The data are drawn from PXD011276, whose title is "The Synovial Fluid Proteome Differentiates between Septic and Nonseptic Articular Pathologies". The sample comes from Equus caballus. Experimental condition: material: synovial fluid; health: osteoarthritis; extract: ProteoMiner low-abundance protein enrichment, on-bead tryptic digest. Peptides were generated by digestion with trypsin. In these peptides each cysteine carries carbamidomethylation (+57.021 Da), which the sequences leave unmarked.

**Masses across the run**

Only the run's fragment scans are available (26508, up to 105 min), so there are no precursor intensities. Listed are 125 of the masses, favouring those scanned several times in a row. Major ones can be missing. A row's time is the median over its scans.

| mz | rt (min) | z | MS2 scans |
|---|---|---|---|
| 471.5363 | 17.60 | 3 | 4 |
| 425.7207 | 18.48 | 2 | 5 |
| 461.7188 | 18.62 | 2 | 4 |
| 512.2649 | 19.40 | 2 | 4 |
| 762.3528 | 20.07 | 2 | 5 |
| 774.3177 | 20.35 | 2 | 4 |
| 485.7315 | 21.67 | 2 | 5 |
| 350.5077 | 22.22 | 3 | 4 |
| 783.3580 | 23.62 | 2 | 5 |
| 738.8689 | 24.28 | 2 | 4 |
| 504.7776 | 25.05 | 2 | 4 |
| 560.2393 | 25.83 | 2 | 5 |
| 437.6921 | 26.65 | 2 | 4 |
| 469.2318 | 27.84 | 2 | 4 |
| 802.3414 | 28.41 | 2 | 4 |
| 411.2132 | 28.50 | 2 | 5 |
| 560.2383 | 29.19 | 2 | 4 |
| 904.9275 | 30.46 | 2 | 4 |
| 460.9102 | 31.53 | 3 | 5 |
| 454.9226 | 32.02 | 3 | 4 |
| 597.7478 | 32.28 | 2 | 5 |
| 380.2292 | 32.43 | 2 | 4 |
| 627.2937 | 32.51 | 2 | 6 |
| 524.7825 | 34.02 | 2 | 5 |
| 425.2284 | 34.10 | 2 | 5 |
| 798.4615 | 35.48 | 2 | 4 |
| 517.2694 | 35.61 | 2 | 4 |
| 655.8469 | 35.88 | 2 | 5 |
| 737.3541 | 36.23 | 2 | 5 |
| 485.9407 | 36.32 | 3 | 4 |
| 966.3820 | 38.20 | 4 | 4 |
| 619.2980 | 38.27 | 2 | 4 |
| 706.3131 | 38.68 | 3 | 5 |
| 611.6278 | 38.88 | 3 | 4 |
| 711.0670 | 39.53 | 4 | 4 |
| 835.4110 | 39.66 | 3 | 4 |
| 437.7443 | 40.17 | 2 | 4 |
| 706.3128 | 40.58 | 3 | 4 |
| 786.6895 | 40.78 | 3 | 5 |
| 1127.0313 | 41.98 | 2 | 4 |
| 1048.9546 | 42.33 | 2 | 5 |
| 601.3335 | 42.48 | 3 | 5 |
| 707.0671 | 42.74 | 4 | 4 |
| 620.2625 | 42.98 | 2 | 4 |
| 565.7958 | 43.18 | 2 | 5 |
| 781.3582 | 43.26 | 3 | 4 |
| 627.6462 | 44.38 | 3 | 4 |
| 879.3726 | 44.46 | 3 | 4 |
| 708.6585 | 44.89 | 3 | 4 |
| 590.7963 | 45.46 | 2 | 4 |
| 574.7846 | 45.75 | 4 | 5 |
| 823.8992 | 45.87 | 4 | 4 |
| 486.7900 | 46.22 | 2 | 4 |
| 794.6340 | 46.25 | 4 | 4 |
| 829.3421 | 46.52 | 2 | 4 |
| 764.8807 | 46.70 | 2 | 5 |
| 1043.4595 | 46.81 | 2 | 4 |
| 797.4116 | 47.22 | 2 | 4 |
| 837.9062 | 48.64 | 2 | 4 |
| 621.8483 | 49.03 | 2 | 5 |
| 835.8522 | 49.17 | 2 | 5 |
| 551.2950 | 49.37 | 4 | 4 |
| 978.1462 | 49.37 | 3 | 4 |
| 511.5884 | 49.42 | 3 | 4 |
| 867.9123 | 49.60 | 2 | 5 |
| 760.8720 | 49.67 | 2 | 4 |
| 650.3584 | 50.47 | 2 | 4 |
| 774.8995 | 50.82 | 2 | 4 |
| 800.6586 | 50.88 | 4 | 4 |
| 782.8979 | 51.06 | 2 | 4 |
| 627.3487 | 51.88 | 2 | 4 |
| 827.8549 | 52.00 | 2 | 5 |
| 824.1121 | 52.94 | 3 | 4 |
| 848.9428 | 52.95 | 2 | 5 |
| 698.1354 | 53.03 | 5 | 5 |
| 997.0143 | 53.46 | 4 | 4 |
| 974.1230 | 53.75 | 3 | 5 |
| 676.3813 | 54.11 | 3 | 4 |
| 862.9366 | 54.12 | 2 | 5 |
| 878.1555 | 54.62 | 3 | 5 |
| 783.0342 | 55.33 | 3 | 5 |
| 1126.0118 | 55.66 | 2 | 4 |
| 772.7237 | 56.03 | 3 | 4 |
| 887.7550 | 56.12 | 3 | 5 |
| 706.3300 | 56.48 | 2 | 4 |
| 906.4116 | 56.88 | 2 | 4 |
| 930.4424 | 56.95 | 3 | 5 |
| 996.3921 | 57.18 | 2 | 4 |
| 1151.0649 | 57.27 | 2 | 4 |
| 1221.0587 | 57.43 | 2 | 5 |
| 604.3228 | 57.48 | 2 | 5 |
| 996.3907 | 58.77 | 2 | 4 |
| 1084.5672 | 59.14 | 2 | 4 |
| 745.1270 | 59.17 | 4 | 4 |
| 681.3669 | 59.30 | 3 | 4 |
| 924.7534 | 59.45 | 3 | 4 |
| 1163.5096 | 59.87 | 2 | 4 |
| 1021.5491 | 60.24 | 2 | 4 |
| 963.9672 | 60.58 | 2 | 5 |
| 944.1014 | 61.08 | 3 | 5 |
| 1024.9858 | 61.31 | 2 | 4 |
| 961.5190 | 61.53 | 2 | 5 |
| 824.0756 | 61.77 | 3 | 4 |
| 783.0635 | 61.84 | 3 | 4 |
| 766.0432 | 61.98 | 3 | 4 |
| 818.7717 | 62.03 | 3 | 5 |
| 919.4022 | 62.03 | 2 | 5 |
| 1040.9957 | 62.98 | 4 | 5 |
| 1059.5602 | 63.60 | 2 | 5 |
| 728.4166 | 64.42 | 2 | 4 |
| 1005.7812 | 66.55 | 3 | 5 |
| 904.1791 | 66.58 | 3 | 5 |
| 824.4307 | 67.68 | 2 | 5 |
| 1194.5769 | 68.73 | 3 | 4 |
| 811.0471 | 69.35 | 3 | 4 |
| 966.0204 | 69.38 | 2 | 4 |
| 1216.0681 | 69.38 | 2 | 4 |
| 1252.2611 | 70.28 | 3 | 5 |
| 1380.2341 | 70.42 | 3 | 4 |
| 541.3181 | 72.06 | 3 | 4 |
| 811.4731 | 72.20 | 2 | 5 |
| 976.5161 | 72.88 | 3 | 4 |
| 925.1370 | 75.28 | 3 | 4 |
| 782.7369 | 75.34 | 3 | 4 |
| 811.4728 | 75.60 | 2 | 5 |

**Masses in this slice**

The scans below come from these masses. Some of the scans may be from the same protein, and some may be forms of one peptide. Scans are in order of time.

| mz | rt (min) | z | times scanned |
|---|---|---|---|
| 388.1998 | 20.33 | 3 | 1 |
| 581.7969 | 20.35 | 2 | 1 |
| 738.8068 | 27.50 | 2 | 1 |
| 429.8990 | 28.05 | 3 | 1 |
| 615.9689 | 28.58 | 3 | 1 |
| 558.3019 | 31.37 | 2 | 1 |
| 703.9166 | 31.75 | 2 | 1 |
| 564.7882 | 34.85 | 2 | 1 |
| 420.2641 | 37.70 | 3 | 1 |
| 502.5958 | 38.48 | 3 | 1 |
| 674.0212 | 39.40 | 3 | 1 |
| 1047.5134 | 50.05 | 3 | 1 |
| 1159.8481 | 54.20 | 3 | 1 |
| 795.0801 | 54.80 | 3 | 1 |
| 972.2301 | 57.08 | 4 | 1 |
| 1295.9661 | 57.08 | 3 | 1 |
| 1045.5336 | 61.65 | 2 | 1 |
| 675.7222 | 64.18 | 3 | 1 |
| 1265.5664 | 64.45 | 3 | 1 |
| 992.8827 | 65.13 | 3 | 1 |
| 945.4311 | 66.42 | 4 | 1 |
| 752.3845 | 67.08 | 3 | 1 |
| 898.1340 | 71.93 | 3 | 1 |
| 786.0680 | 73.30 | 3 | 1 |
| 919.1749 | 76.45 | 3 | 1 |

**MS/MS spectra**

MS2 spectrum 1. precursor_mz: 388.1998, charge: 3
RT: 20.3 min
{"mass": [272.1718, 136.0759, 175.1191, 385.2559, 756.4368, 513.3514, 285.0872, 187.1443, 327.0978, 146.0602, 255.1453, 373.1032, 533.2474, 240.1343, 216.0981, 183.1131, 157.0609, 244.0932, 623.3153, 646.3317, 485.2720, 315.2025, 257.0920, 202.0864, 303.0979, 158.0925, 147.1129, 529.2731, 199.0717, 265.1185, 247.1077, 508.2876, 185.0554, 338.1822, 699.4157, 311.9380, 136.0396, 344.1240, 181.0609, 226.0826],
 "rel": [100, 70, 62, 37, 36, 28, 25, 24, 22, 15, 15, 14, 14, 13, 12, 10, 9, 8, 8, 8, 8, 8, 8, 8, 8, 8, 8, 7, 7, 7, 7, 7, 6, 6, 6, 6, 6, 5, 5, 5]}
Putative peptide: NEYGGEKIPR
Probability: 99%
Also possible: none
Protein: Complement C1r subcomponent (C1R, F6Z5L1)
Peak annotations: 136.08 = immonium Y; 158.09 = y1-17; 175.12 = y1; 216.10 = a2; 226.08 = b2-18; 244.09 = b2; 255.15 = y2-17; 272.17 = y2; 385.26 = y3; 513.35 = y4; 699.42 = y6; 756.44 = y7

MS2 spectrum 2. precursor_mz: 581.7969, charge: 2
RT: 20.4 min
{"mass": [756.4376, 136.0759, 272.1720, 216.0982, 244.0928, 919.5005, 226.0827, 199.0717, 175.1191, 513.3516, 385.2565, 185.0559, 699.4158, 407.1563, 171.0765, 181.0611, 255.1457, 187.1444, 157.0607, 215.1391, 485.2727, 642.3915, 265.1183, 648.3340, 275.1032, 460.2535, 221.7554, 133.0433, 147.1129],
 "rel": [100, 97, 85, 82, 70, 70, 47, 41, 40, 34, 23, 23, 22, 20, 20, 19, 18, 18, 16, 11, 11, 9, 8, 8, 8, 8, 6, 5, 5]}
Same neutral mass as scan 1, at another charge and at about the same time. Recurring here: scan 1's b2, y1, y2, y3, y4, y6 and y7.
Putative peptide: NEYGGEKIPR
Probability: 99%
Also possible: none
Protein: Complement C1r subcomponent (C1R, F6Z5L1)
Peak annotations: 136.08 = immonium Y; 175.12 = y1; 216.10 = a2; 226.08 = b2-18; 244.09 = b2; 255.15 = y2-17; 272.17 = y2; 385.26 = y3; 407.16 = b3; 460.25 = y8^2+; 513.35 = y4; 642.39 = y5; 699.42 = y6; 756.44 = y7; 919.50 = y8

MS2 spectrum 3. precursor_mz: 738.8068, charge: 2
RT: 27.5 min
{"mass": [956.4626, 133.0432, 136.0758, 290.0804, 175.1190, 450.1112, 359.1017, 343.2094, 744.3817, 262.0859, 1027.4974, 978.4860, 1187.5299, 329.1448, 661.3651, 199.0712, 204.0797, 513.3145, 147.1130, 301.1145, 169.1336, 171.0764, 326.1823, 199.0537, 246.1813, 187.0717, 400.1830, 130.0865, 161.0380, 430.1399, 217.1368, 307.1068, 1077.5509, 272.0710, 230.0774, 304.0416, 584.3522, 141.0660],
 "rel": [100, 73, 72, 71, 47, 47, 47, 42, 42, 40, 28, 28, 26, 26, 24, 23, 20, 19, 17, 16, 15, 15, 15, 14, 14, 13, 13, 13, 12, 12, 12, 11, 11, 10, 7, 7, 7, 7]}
Putative peptide: CECAPDCAGLPAR
Probability: 99%
Also possible: none
Protein: Follistatin-related protein 3 (FSTL3, A0A9L0SDE2)
Peak annotations: 133.04 = a1; 175.12 = y1; 262.09 = a2; 272.07 = b2-18; 290.08 = b2; 326.18 = y3-17; 343.21 = y3; 450.11 = b3; 513.31 = y5; 584.35 = y6; 744.38 = y7; 956.46 = y9; 1027.50 = y10; 1187.53 = y11

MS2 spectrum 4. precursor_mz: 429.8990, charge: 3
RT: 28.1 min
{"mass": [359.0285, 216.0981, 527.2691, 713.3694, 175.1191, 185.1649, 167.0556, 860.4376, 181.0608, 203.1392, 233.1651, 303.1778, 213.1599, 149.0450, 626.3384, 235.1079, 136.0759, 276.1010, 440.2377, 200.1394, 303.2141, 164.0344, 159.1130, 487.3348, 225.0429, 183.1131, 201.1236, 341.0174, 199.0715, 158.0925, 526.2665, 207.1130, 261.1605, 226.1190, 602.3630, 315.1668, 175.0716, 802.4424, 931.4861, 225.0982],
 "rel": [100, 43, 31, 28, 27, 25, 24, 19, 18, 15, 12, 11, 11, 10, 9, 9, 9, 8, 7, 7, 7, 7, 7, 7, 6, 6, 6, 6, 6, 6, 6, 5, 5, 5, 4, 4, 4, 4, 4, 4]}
Putative peptide: SQVLFSVSHGAR
Probability: 99%
Also possible: none
Protein: Chondroitin sulfate proteoglycan 4 (CSPG4, F6T201)
Peak annotations: 158.09 = y1-17; 175.12 = y1; 199.07 = b2-17; 216.10 = b2; 303.18 = y3; 315.17 = b3; 440.24 = y4; 527.27 = y5; 626.34 = y6; 713.37 = y7; 860.44 = y8

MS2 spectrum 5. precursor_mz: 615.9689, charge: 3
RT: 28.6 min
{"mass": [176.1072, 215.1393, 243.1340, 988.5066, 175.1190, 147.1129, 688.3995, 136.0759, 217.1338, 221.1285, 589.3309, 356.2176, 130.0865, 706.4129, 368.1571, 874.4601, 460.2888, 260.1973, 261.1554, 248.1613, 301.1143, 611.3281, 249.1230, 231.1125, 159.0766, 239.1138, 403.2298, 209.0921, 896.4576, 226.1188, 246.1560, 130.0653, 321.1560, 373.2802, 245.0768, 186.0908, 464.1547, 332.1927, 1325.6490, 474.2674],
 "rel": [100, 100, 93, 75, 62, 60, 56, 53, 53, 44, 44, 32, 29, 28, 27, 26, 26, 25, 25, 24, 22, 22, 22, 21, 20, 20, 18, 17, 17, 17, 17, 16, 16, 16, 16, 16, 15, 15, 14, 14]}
Putative peptide: FTGSQPFGQGVEHAAANK
Probability: 99%
Also possible: none
Protein: Thrombospondin-1 (THBS1, F6YR34)
Peak annotations: 130.09 = y1-17; 147.11 = y1; 221.13 = a2; 231.11 = b2-18; 249.12 = b2; 261.16 = y2; 332.19 = y3; 403.23 = y4; 474.27 = y5; 611.33 = y6; 896.46 = y9; 1325.65 = y13

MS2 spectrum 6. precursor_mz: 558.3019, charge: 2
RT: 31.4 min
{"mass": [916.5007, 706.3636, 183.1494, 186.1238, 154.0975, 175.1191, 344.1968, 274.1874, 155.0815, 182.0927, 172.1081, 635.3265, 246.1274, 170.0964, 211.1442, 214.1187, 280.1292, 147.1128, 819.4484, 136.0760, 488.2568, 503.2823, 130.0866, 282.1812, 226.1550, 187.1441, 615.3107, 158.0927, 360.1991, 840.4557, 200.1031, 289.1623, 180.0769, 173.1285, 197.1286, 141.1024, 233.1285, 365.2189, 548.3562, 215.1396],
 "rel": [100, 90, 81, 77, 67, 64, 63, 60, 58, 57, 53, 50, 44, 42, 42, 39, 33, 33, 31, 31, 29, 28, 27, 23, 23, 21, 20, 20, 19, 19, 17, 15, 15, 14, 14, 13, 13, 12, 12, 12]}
Putative peptide: QAPLAFQAGGR
Probability: 99%
Also possible: none
Protein: Chondroitin sulfate proteoglycan 4 (CSPG4, F6T201)
Peak annotations: 158.09 = y1-17; 172.11 = a2; 175.12 = y1; 182.09 = b2-18; 200.10 = b2; 280.13 = b3-17; 282.18 = internal APL; 289.16 = y3; 360.20 = y4; 488.26 = y5; 635.33 = y6; 706.36 = y7; 819.45 = y8; 916.50 = y9

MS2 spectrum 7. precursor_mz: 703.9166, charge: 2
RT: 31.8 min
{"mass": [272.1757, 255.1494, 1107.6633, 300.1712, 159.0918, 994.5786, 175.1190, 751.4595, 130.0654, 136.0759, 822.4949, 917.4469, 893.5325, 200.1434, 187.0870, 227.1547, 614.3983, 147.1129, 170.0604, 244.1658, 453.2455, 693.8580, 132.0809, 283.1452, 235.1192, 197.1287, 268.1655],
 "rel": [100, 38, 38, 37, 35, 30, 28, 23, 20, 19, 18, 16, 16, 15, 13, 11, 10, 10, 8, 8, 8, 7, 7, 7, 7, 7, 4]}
Putative peptide: WILTAAHTLRPK
Probability: 99%
Also possible: none
Protein: Complement C1r subcomponent (C1R, F6Z5L1)
Peak annotations: 147.11 = y1; 159.09 = immonium W; 244.17 = y2; 272.18 = a2; 300.17 = b2; 614.40 = y5; 751.46 = y6; 822.49 = y7; 893.53 = y8; 994.58 = y9; 1107.66 = y10

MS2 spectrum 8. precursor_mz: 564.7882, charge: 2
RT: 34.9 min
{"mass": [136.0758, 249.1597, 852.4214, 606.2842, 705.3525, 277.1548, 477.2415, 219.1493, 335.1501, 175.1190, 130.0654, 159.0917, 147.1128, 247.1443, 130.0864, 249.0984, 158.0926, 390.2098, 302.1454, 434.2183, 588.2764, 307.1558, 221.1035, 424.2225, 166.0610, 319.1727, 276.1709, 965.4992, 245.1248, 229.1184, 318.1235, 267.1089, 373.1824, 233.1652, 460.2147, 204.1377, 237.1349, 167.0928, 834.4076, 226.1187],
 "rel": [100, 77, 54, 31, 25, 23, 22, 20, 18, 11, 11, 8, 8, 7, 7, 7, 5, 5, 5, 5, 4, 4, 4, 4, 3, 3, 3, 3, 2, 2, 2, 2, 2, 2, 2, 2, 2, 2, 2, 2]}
Putative peptide: YIFVESAGSR
Probability: 99%
Also possible: none
Protein: Collagen alpha-3(VI) chain (COL6A3, A0A5F5PTP6)
Peak annotations: 136.08 = immonium Y; 158.09 = y1-17; 175.12 = y1; 219.15 = internal FV-28; 229.12 = internal VE; 245.12 = y2-17; 247.14 = internal FV; 249.16 = a2; 277.15 = b2; 302.15 = y3-17; 319.17 = y3; 373.18 = y4-17; 390.21 = y4; 424.22 = b3; 460.21 = y5-17; 477.24 = y5; 588.28 = y6-18; 606.28 = y6; 705.35 = y7; 834.41 = y8-18; 852.42 = y8; 965.50 = y9

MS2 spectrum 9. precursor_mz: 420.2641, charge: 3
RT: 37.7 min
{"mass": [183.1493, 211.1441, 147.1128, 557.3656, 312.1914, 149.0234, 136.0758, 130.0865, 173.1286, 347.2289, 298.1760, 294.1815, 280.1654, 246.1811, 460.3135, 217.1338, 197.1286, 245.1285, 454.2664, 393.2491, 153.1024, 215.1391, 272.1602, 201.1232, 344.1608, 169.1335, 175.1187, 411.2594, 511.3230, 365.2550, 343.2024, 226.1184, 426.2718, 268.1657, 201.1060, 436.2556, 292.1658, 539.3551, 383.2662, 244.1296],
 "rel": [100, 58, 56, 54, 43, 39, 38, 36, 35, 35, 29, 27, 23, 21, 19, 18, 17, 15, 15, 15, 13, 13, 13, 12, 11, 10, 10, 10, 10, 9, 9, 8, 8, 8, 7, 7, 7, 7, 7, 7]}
Putative peptide: YKPISIPITVK
Probability: 99%
Also possible: none
Protein: Desmoglein 2 (DSG2, A0A3Q2ICB7)
Peak annotations: 130.09 = y1-17; 136.08 = immonium Y; 147.11 = y1; 246.18 = y2; 280.17 = internal PIS-18; 292.17 = b2; 294.18 = internal PIT-18; 298.18 = internal PIS; 312.19 = internal PIT; 343.20 = b6-17^2+; 347.23 = y3; 411.26 = internal PISI; 426.27 = internal KPIS; 460.31 = y4; 539.36 = y5-18; 557.37 = y5

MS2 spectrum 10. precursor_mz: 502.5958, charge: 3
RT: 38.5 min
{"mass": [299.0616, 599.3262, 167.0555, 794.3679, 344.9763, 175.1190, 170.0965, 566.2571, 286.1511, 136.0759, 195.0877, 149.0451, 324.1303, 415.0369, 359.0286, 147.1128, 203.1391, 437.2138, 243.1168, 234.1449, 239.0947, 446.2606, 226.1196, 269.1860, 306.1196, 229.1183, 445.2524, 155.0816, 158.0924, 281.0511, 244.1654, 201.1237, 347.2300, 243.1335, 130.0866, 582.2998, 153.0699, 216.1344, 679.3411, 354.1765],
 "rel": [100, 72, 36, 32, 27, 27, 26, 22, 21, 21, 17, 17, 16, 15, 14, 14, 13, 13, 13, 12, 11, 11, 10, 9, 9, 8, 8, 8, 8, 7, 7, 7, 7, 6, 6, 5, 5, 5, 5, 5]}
Putative peptide: HGELELDIPGAQAR
Probability: 99%
Also possible: none
Protein: Chondroitin sulfate proteoglycan 4 (CSPG4, F6T201)
Peak annotations: 158.09 = y1-17; 175.12 = y1; 195.09 = b2; 226.12 = internal PGA; 306.12 = b3-18; 324.13 = b3; 354.18 = internal PGAQ; 437.21 = b4; 445.25 = y4; 566.26 = b5; 582.30 = y6-17; 599.33 = y6; 679.34 = b6; 794.37 = b7

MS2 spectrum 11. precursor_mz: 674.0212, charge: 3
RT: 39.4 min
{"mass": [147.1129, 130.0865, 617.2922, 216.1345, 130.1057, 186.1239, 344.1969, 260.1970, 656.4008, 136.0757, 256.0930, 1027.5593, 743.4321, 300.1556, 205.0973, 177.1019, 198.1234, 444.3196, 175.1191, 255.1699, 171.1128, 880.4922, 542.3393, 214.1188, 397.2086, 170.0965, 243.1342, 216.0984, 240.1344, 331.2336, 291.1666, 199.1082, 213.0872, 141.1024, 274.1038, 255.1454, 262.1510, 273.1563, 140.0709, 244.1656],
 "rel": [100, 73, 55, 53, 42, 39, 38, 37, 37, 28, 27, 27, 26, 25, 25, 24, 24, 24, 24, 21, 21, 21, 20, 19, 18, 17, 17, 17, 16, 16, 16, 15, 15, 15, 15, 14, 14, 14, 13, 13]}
Putative peptide: SKGFSSASQIFHSPDLAIK
Probability: 99%
Also possible: none
Protein: Serpin family G member 1 (SERPING1, F7CZW9)
Peak annotations: 130.09 = y1-17; 147.11 = y1; 177.10 = internal GF-28; 186.12 = internal KG; 198.12 = b2-18; 199.11 = b2-17; 205.10 = internal GF; 213.09 = internal PD; 216.10 = internal SQ; 216.13 = b2; 255.15 = b3-18; 260.20 = y2; 273.16 = b3; 300.16 = internal DLA; 331.23 = y3; 397.21 = internal PDLA; 444.32 = y4; 656.40 = y6; 743.43 = y7; 880.49 = y8; 1027.56 = y9

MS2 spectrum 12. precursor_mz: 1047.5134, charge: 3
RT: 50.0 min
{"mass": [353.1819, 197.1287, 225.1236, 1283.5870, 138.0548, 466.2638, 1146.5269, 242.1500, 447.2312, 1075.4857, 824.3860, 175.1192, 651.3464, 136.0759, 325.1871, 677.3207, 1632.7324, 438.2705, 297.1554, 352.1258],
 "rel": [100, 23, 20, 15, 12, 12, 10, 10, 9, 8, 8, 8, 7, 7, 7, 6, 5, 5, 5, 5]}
Putative peptide: [Gln->pyro-Glu]-QLQLQGGSGLNTGSALSYVHANHFTEAGGSR
Probability: 90%
Also possible: none
Protein: Collagen alpha-3(VI) chain (COL6A3, A0A5F5PTP6)
Peak annotations: 136.08 = immonium Y; 175.12 = y1; 197.13 = a2; 225.12 = b2; 242.15 = internal LQ; 325.19 = a3; 353.18 = b3; 438.27 = a4; 447.23 = y5; 466.26 = b4; 651.35 = b6; 677.32 = y7; 824.39 = y8; 1075.49 = y10; 1146.53 = y11; 1283.59 = y12

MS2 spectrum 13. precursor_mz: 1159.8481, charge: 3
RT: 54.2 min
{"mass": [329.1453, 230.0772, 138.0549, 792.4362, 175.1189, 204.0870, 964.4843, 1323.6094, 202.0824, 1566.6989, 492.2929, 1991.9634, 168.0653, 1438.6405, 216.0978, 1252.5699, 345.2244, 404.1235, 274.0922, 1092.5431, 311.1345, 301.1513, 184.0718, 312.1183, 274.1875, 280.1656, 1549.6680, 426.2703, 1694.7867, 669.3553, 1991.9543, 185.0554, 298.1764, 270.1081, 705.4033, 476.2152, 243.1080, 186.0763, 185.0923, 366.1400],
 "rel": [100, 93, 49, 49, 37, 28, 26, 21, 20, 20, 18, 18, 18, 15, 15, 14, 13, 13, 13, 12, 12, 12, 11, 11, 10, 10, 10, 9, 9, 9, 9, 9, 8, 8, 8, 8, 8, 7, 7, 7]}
Putative peptide: NDVFSQNMFCAGDPSLKQDACQGDSGGVFAVR
Probability: 99%
Also possible: none
Protein: Complement C1r subcomponent (C1R, F6Z5L1)
Peak annotations: 175.12 = y1; 185.09 = internal PS; 202.08 = a2; 216.10 = internal SQ; 230.08 = b2; 243.11 = internal QN; 270.11 = internal GDP; 274.19 = y2; 280.17 = internal PSL-18; 298.18 = internal PSL; 301.15 = a3; 311.13 = b3-18; 312.12 = b3-17; 329.15 = b3; 345.22 = y3; 404.12 = internal CAGD; 426.27 = internal PSLK; 476.22 = b4; 492.29 = y4; 669.36 = internal PSLKQD; 705.40 = y7; 792.44 = y8; 964.48 = y10; 1092.54 = y11; 1252.57 = y12; 1323.61 = y13; 1438.64 = y14; 1549.67 = y15-17; 1566.70 = y15; 1694.79 = y16; 1991.96 = y19

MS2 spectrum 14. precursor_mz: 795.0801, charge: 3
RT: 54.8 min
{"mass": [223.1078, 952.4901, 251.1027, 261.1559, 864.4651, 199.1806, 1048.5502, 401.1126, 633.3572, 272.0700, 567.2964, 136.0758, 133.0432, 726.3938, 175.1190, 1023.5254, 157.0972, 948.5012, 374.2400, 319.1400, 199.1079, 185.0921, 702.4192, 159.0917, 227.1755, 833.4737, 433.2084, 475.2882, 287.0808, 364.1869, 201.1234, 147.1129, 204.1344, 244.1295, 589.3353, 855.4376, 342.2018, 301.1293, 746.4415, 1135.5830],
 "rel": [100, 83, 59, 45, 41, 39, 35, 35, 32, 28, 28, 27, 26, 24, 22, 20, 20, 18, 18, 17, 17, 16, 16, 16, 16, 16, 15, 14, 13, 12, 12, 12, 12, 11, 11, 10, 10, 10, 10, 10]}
Putative peptide: KDVVFLIDGSQSAAPEFQYIR
Probability: 90%
Also possible: none
Protein: Collagen alpha-3(VI) chain (COL6A3, A0A5F5PTP6)
Peak annotations: 136.08 = immonium Y; 175.12 = y1; 244.13 = b2; 342.20 = internal LID; 589.34 = b5; 702.42 = b6; 726.39 = y5; 855.44 = y6; 952.49 = y7; 1023.53 = y8

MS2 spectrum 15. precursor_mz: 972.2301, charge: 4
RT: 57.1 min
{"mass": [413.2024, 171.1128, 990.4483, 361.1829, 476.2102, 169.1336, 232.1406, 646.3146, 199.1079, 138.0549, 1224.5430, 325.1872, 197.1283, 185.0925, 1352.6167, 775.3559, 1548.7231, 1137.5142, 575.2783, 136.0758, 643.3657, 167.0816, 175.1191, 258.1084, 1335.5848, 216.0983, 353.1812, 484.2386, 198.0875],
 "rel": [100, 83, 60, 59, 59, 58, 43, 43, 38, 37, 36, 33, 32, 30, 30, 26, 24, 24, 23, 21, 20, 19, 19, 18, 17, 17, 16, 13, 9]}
Putative peptide: TPPSAGYLVTLSHGTTAAEAPSLDPVQSFSQEAVDEGR
Probability: 90%
Also possible: none
Protein: Chondroitin sulfate proteoglycan 4 (CSPG4, F6T201)
Peak annotations: 136.08 = immonium Y; 167.08 = internal PS-18; 169.13 = internal PV-28; 171.11 = a2; 175.12 = y1; 185.09 = internal PS; 197.13 = internal PV; 198.09 = internal QS-18; 199.11 = b2; 216.10 = internal QS; 232.14 = y2; 258.11 = internal QE; 325.19 = internal PVQ; 353.18 = internal PPSA; 361.18 = y3; 413.20 = internal PSLD; 476.21 = y4; 575.28 = y5; 646.31 = y6; 775.36 = y7; 990.45 = y9; 1137.51 = y10; 1224.54 = y11; 1335.58 = y12-17; 1352.62 = y12; 1548.72 = y14

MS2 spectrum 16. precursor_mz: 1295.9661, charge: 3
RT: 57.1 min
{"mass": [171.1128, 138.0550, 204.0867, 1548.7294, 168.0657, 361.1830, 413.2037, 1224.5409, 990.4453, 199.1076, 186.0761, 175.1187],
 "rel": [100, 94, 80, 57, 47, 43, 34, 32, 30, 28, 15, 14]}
Same neutral mass as scan 15, at another charge and at about the same time. Shared peaks include scan 15's b2, y1, y3, y9, y11 and y14.
Putative peptide: TPPSAGYLVTLSHGTTAAEAPSLDPVQSFSQEAVDEGR
Probability: 60%
Also possible: none of these (prob. 40%)
Protein: Chondroitin sulfate proteoglycan 4 (CSPG4, F6T201), if the peptide is right
Peak annotations: 171.11 = a2; 175.12 = y1; 199.11 = b2; 361.18 = y3; 413.20 = internal PSLD; 990.45 = y9; 1224.54 = y11; 1548.73 = y14

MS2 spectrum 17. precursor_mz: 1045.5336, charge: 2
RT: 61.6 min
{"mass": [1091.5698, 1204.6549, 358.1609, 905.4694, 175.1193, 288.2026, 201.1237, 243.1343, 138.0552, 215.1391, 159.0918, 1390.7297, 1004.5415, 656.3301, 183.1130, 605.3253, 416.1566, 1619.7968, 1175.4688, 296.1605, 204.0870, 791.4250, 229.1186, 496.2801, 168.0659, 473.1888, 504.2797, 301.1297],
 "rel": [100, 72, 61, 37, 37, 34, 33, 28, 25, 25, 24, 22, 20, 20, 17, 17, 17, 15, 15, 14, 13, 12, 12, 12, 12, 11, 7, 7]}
Putative peptide: LEDIDNWISVNSVTSEIR
Probability: 90%
Also possible: none
Protein: Desmoglein 2 (DSG2, A0A3Q2ICB7)
Peak annotations: 159.09 = immonium W; 175.12 = y1; 183.11 = internal IS-18; 201.12 = internal IS; 215.14 = a2; 229.12 = internal DI; 243.13 = b2; 288.20 = y2; 301.13 = internal NW; 358.16 = b3; 416.16 = internal DNW; 473.19 = internal EDID; 504.28 = y4; 605.33 = y5; 791.43 = y7; 905.47 = y8; 1004.54 = y9; 1091.57 = y10; 1204.65 = y11; 1390.73 = y12; 1619.80 = y14

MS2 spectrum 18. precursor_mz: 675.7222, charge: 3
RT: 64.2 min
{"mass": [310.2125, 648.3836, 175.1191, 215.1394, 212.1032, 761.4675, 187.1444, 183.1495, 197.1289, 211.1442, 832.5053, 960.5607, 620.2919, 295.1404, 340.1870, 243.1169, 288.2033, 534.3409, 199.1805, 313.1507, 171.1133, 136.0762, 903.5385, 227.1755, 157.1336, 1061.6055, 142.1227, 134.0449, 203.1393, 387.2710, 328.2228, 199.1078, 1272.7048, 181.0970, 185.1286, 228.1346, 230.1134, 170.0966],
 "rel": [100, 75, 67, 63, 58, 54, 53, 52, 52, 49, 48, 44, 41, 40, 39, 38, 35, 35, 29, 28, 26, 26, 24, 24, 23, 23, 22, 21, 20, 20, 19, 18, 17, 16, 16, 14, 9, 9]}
Putative peptide: LTLLGGPTPNTGAALNFVLR
Probability: 99%
Also possible: none
Protein: Collagen alpha-3(VI) chain (COL6A3, A0A5F5PTP6)
Peak annotations: 157.13 = internal AL-28; 171.11 = internal LG; 175.12 = y1; 181.10 = internal PT-18; 185.13 = internal AL; 187.14 = a2; 197.13 = b2-18; 199.11 = internal PT; 199.18 = internal LL-28; 212.10 = internal PN; 215.14 = b2; 227.18 = internal LL; 228.13 = internal LN; 230.11 = internal TGA; 288.20 = y2; 295.14 = internal TPN-18; 310.21 = b3-18; 313.15 = internal TPN; 328.22 = b3; 387.27 = y3; 534.34 = y4; 648.38 = y5; 761.47 = y6; 832.51 = y7; 903.54 = y8; 960.56 = y9; 1061.61 = y10; 1272.70 = y12

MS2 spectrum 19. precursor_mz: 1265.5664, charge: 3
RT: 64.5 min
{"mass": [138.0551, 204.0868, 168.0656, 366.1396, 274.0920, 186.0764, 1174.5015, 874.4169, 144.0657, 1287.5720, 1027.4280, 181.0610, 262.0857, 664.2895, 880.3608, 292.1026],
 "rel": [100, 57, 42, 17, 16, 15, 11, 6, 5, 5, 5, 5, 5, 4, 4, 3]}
Putative peptide: NM[Oxidation]GEFCGTQRPTDLDISGNAVDLLFFTDESGESR
Probability: 60%
Also possible: none of these (prob. 40%)
Protein: Complement C1r subcomponent (C1R, F6Z5L1), if the peptide is right
Peak annotations: 262.09 = b2; 664.29 = y6; 880.36 = y8; 1027.43 = y9; 1174.50 = y10; 1287.57 = y11

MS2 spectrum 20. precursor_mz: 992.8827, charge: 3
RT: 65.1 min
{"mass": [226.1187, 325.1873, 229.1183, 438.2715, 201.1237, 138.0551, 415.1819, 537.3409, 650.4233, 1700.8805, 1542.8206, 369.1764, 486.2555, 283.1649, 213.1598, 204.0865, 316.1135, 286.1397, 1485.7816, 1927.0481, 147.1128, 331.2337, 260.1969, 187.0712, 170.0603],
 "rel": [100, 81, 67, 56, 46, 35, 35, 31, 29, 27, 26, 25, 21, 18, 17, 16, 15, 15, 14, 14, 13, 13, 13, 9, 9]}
Putative peptide: VEEGVPQVLVLISAGPSSDEIRDGVVALK
Probability: 90%
Also possible: none
Protein: Collagen alpha-3(VI) chain (COL6A3, A0A5F5PTP6)
Peak annotations: 147.11 = y1; 201.12 = a2; 226.12 = internal AGP; 229.12 = b2; 260.20 = y2; 286.14 = internal EGV; 316.11 = internal EEG; 325.19 = internal VPQ; 331.23 = y3; 415.18 = b4; 438.27 = internal PQVL; 537.34 = internal PQVLV; 650.42 = internal PQVLVL; 1485.78 = y14; 1542.82 = y15; 1700.88 = y17; 1927.05 = y19

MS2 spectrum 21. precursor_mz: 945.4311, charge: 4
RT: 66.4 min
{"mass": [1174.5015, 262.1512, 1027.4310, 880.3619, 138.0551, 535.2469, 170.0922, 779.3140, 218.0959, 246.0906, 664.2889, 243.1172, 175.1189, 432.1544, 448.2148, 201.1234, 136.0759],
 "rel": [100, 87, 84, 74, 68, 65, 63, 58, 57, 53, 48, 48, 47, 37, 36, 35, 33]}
Putative peptide: NMGEFCGTQRPTDLDISGNAVDLLFFTDESGESR
Probability: 90%
Also possible: none
Protein: Complement C1r subcomponent (C1R, F6Z5L1)
Peak annotations: 175.12 = y1; 201.12 = internal IS; 218.10 = a2; 246.09 = b2; 262.15 = y2; 432.15 = b4; 448.21 = y4; 535.25 = y5; 664.29 = y6; 779.31 = y7; 880.36 = y8; 1027.43 = y9; 1174.50 = y10

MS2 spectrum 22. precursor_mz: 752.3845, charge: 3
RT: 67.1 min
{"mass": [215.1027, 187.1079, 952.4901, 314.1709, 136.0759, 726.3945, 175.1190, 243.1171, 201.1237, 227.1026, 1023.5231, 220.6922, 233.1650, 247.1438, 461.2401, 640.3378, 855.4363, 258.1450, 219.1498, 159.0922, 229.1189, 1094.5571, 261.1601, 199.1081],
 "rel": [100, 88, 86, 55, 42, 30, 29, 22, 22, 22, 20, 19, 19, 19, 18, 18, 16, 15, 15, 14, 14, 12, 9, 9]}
Relative to scan 14, this peptide measures about 128.09 Da lighter. Recurring here: scan 14's y1, y5, y6, y7 and y8. Moved by the same mass: scan 14's b5 to 461.24 (b4 here).
Putative peptide: DVVFLIDGSQSAAPEFQYIR
Probability: 90%
Also possible: none
Protein: Collagen alpha-3(VI) chain (COL6A3, A0A5F5PTP6)
Peak annotations: 136.08 = immonium Y; 175.12 = y1; 187.11 = a2; 199.11 = internal PE-28; 201.12 = internal ID-28; 215.10 = b2; 219.15 = internal VF-28; 227.10 = internal PE; 229.12 = internal ID; 233.17 = internal FL-28; 247.14 = internal VF; 261.16 = internal FL; 314.17 = b3; 461.24 = b4; 726.39 = y5; 855.44 = y6; 952.49 = y7; 1023.52 = y8; 1094.56 = y9

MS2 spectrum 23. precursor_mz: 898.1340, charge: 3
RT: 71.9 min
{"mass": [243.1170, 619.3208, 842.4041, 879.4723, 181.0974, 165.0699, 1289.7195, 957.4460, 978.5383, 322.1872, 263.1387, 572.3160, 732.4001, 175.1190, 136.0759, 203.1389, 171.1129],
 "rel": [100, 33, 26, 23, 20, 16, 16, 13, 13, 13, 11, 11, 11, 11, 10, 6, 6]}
Putative peptide: AADKAELEEIAFDPTLVFIPAEFR
Probability: 90%
Also possible: none
Protein: Collagen alpha-3(VI) chain (COL6A3, A0A5F5PTP6)
Peak annotations: 175.12 = y1; 322.19 = y2; 619.32 = y5; 732.40 = y6; 879.47 = y7; 957.45 = b9; 978.54 = y8; 1289.72 = y11

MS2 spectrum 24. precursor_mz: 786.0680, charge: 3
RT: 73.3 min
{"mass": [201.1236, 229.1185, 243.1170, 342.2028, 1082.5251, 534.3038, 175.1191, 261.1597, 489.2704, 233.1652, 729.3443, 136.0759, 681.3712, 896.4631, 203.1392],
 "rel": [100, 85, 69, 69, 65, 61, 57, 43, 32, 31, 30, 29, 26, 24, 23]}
Putative peptide: DIIFLLDGSSNVGETNFPYVR
Probability: 90%
Also possible: none
Protein: Collagen alpha-3(VI) chain (COL6A3, A0A5F5PTP6)
Peak annotations: 136.08 = immonium Y; 175.12 = y1; 201.12 = a2; 229.12 = b2; 233.17 = internal IF-28; 261.16 = internal IF; 342.20 = b3; 489.27 = b4; 534.30 = y4; 681.37 = y5; 896.46 = y7; 1082.53 = y9

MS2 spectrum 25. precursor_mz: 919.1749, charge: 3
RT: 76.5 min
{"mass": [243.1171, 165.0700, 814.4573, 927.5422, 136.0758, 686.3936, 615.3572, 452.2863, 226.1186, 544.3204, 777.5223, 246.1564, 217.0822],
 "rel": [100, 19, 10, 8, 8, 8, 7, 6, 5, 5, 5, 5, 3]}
Putative peptide: VPQLLLLLTAGQSEDSYLQAANALAR
Probability: 90%
Also possible: none
Protein: Collagen alpha-3(VI) chain (COL6A3, A0A5F5PTP6)
Peak annotations: 136.08 = immonium Y; 246.16 = y2; 452.29 = internal PQLL; 544.32 = y5; 615.36 = y6; 686.39 = y7; 777.52 = b7; 814.46 = y8; 927.54 = y9

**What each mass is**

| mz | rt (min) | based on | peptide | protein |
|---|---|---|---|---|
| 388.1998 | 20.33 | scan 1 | NEYGGEKIPR | C1R |
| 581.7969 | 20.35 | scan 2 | NEYGGEKIPR | C1R |
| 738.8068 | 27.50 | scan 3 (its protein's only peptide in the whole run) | CECAPDCAGLPAR | FSTL3 (rests on one peptide) |
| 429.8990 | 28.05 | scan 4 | SQVLFSVSHGAR | CSPG4 |
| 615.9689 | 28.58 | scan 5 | FTGSQPFGQGVEHAAANK | THBS1 |
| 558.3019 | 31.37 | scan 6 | QAPLAFQAGGR | CSPG4 |
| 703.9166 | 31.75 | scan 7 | WILTAAHTLRPK | C1R |
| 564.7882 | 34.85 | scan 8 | YIFVESAGSR | COL6A3 |
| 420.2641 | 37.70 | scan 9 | YKPISIPITVK | DSG2 |
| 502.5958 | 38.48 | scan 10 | HGELELDIPGAQAR | CSPG4 |
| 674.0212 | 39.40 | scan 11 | SKGFSSASQIFHSPDLAIK | SERPING1 |
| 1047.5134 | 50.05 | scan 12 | [Gln->pyro-Glu]-QLQLQGGSGLNTGSALSYVHANHFTEAGGSR | COL6A3 |
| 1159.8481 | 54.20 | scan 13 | NDVFSQNMFCAGDPSLKQDACQGDSGGVFAVR | C1R |
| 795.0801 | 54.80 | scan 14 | KDVVFLIDGSQSAAPEFQYIR | COL6A3 |
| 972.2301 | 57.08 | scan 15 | TPPSAGYLVTLSHGTTAAEAPSLDPVQSFSQEAVDEGR | CSPG4 |
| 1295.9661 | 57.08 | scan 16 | TPPSAGYLVTLSHGTTAAEAPSLDPVQSFSQEAVDEGR (uncertain) | CSPG4, if the peptide is right |
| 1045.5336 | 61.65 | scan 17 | LEDIDNWISVNSVTSEIR | DSG2 |
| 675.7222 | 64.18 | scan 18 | LTLLGGPTPNTGAALNFVLR | COL6A3 |
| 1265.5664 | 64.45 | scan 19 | NM[Oxidation]GEFCGTQRPTDLDISGNAVDLLFFTDESGESR (uncertain) | C1R, if the peptide is right |
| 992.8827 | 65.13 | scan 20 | VEEGVPQVLVLISAGPSSDEIRDGVVALK | COL6A3 |
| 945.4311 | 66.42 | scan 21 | NMGEFCGTQRPTDLDISGNAVDLLFFTDESGESR | C1R |
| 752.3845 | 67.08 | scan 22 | DVVFLIDGSQSAAPEFQYIR | COL6A3 |
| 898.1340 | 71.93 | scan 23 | AADKAELEEIAFDPTLVFIPAEFR | COL6A3 |
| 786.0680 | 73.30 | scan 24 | DIIFLLDGSSNVGETNFPYVR | COL6A3 |
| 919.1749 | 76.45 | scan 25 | VPQLLLLLTAGQSEDSYLQAANALAR | COL6A3 |

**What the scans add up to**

- Scans 1, 2, 7, 13 and 21: 4 peptides of Complement C1r subcomponent (C1R, F6Z5L1). These scans cover residues 264-297, 438-447, 497-508 and 631-662 of its 706 residues. Scan 19 may belong here too.
- Scans 4, 6, 10 and 15: 4 peptides of Chondroitin sulfate proteoglycan 4 (CSPG4, F6T201). These scans cover residues 241-251, 471-496 and 1285-1322 of its 2326 residues. Scan 16 may belong here too.
- Scans 8, 12, 14, 18, 20, 22, 23, 24 and 25: 9 peptides of Collagen alpha-3(VI) chain (COL6A3, A0A5F5PTP6). These scans cover residues 448-476, 692-715, 745-765, 814-844, 849-874, 1032-1041, 1204-1223 and 1338-1358 of its 3273 residues.
- Scans 9 and 17: 2 peptides of Desmoglein 2 (DSG2, A0A3Q2ICB7). These scans cover residues 431-441 and 494-511 of its 1172 residues.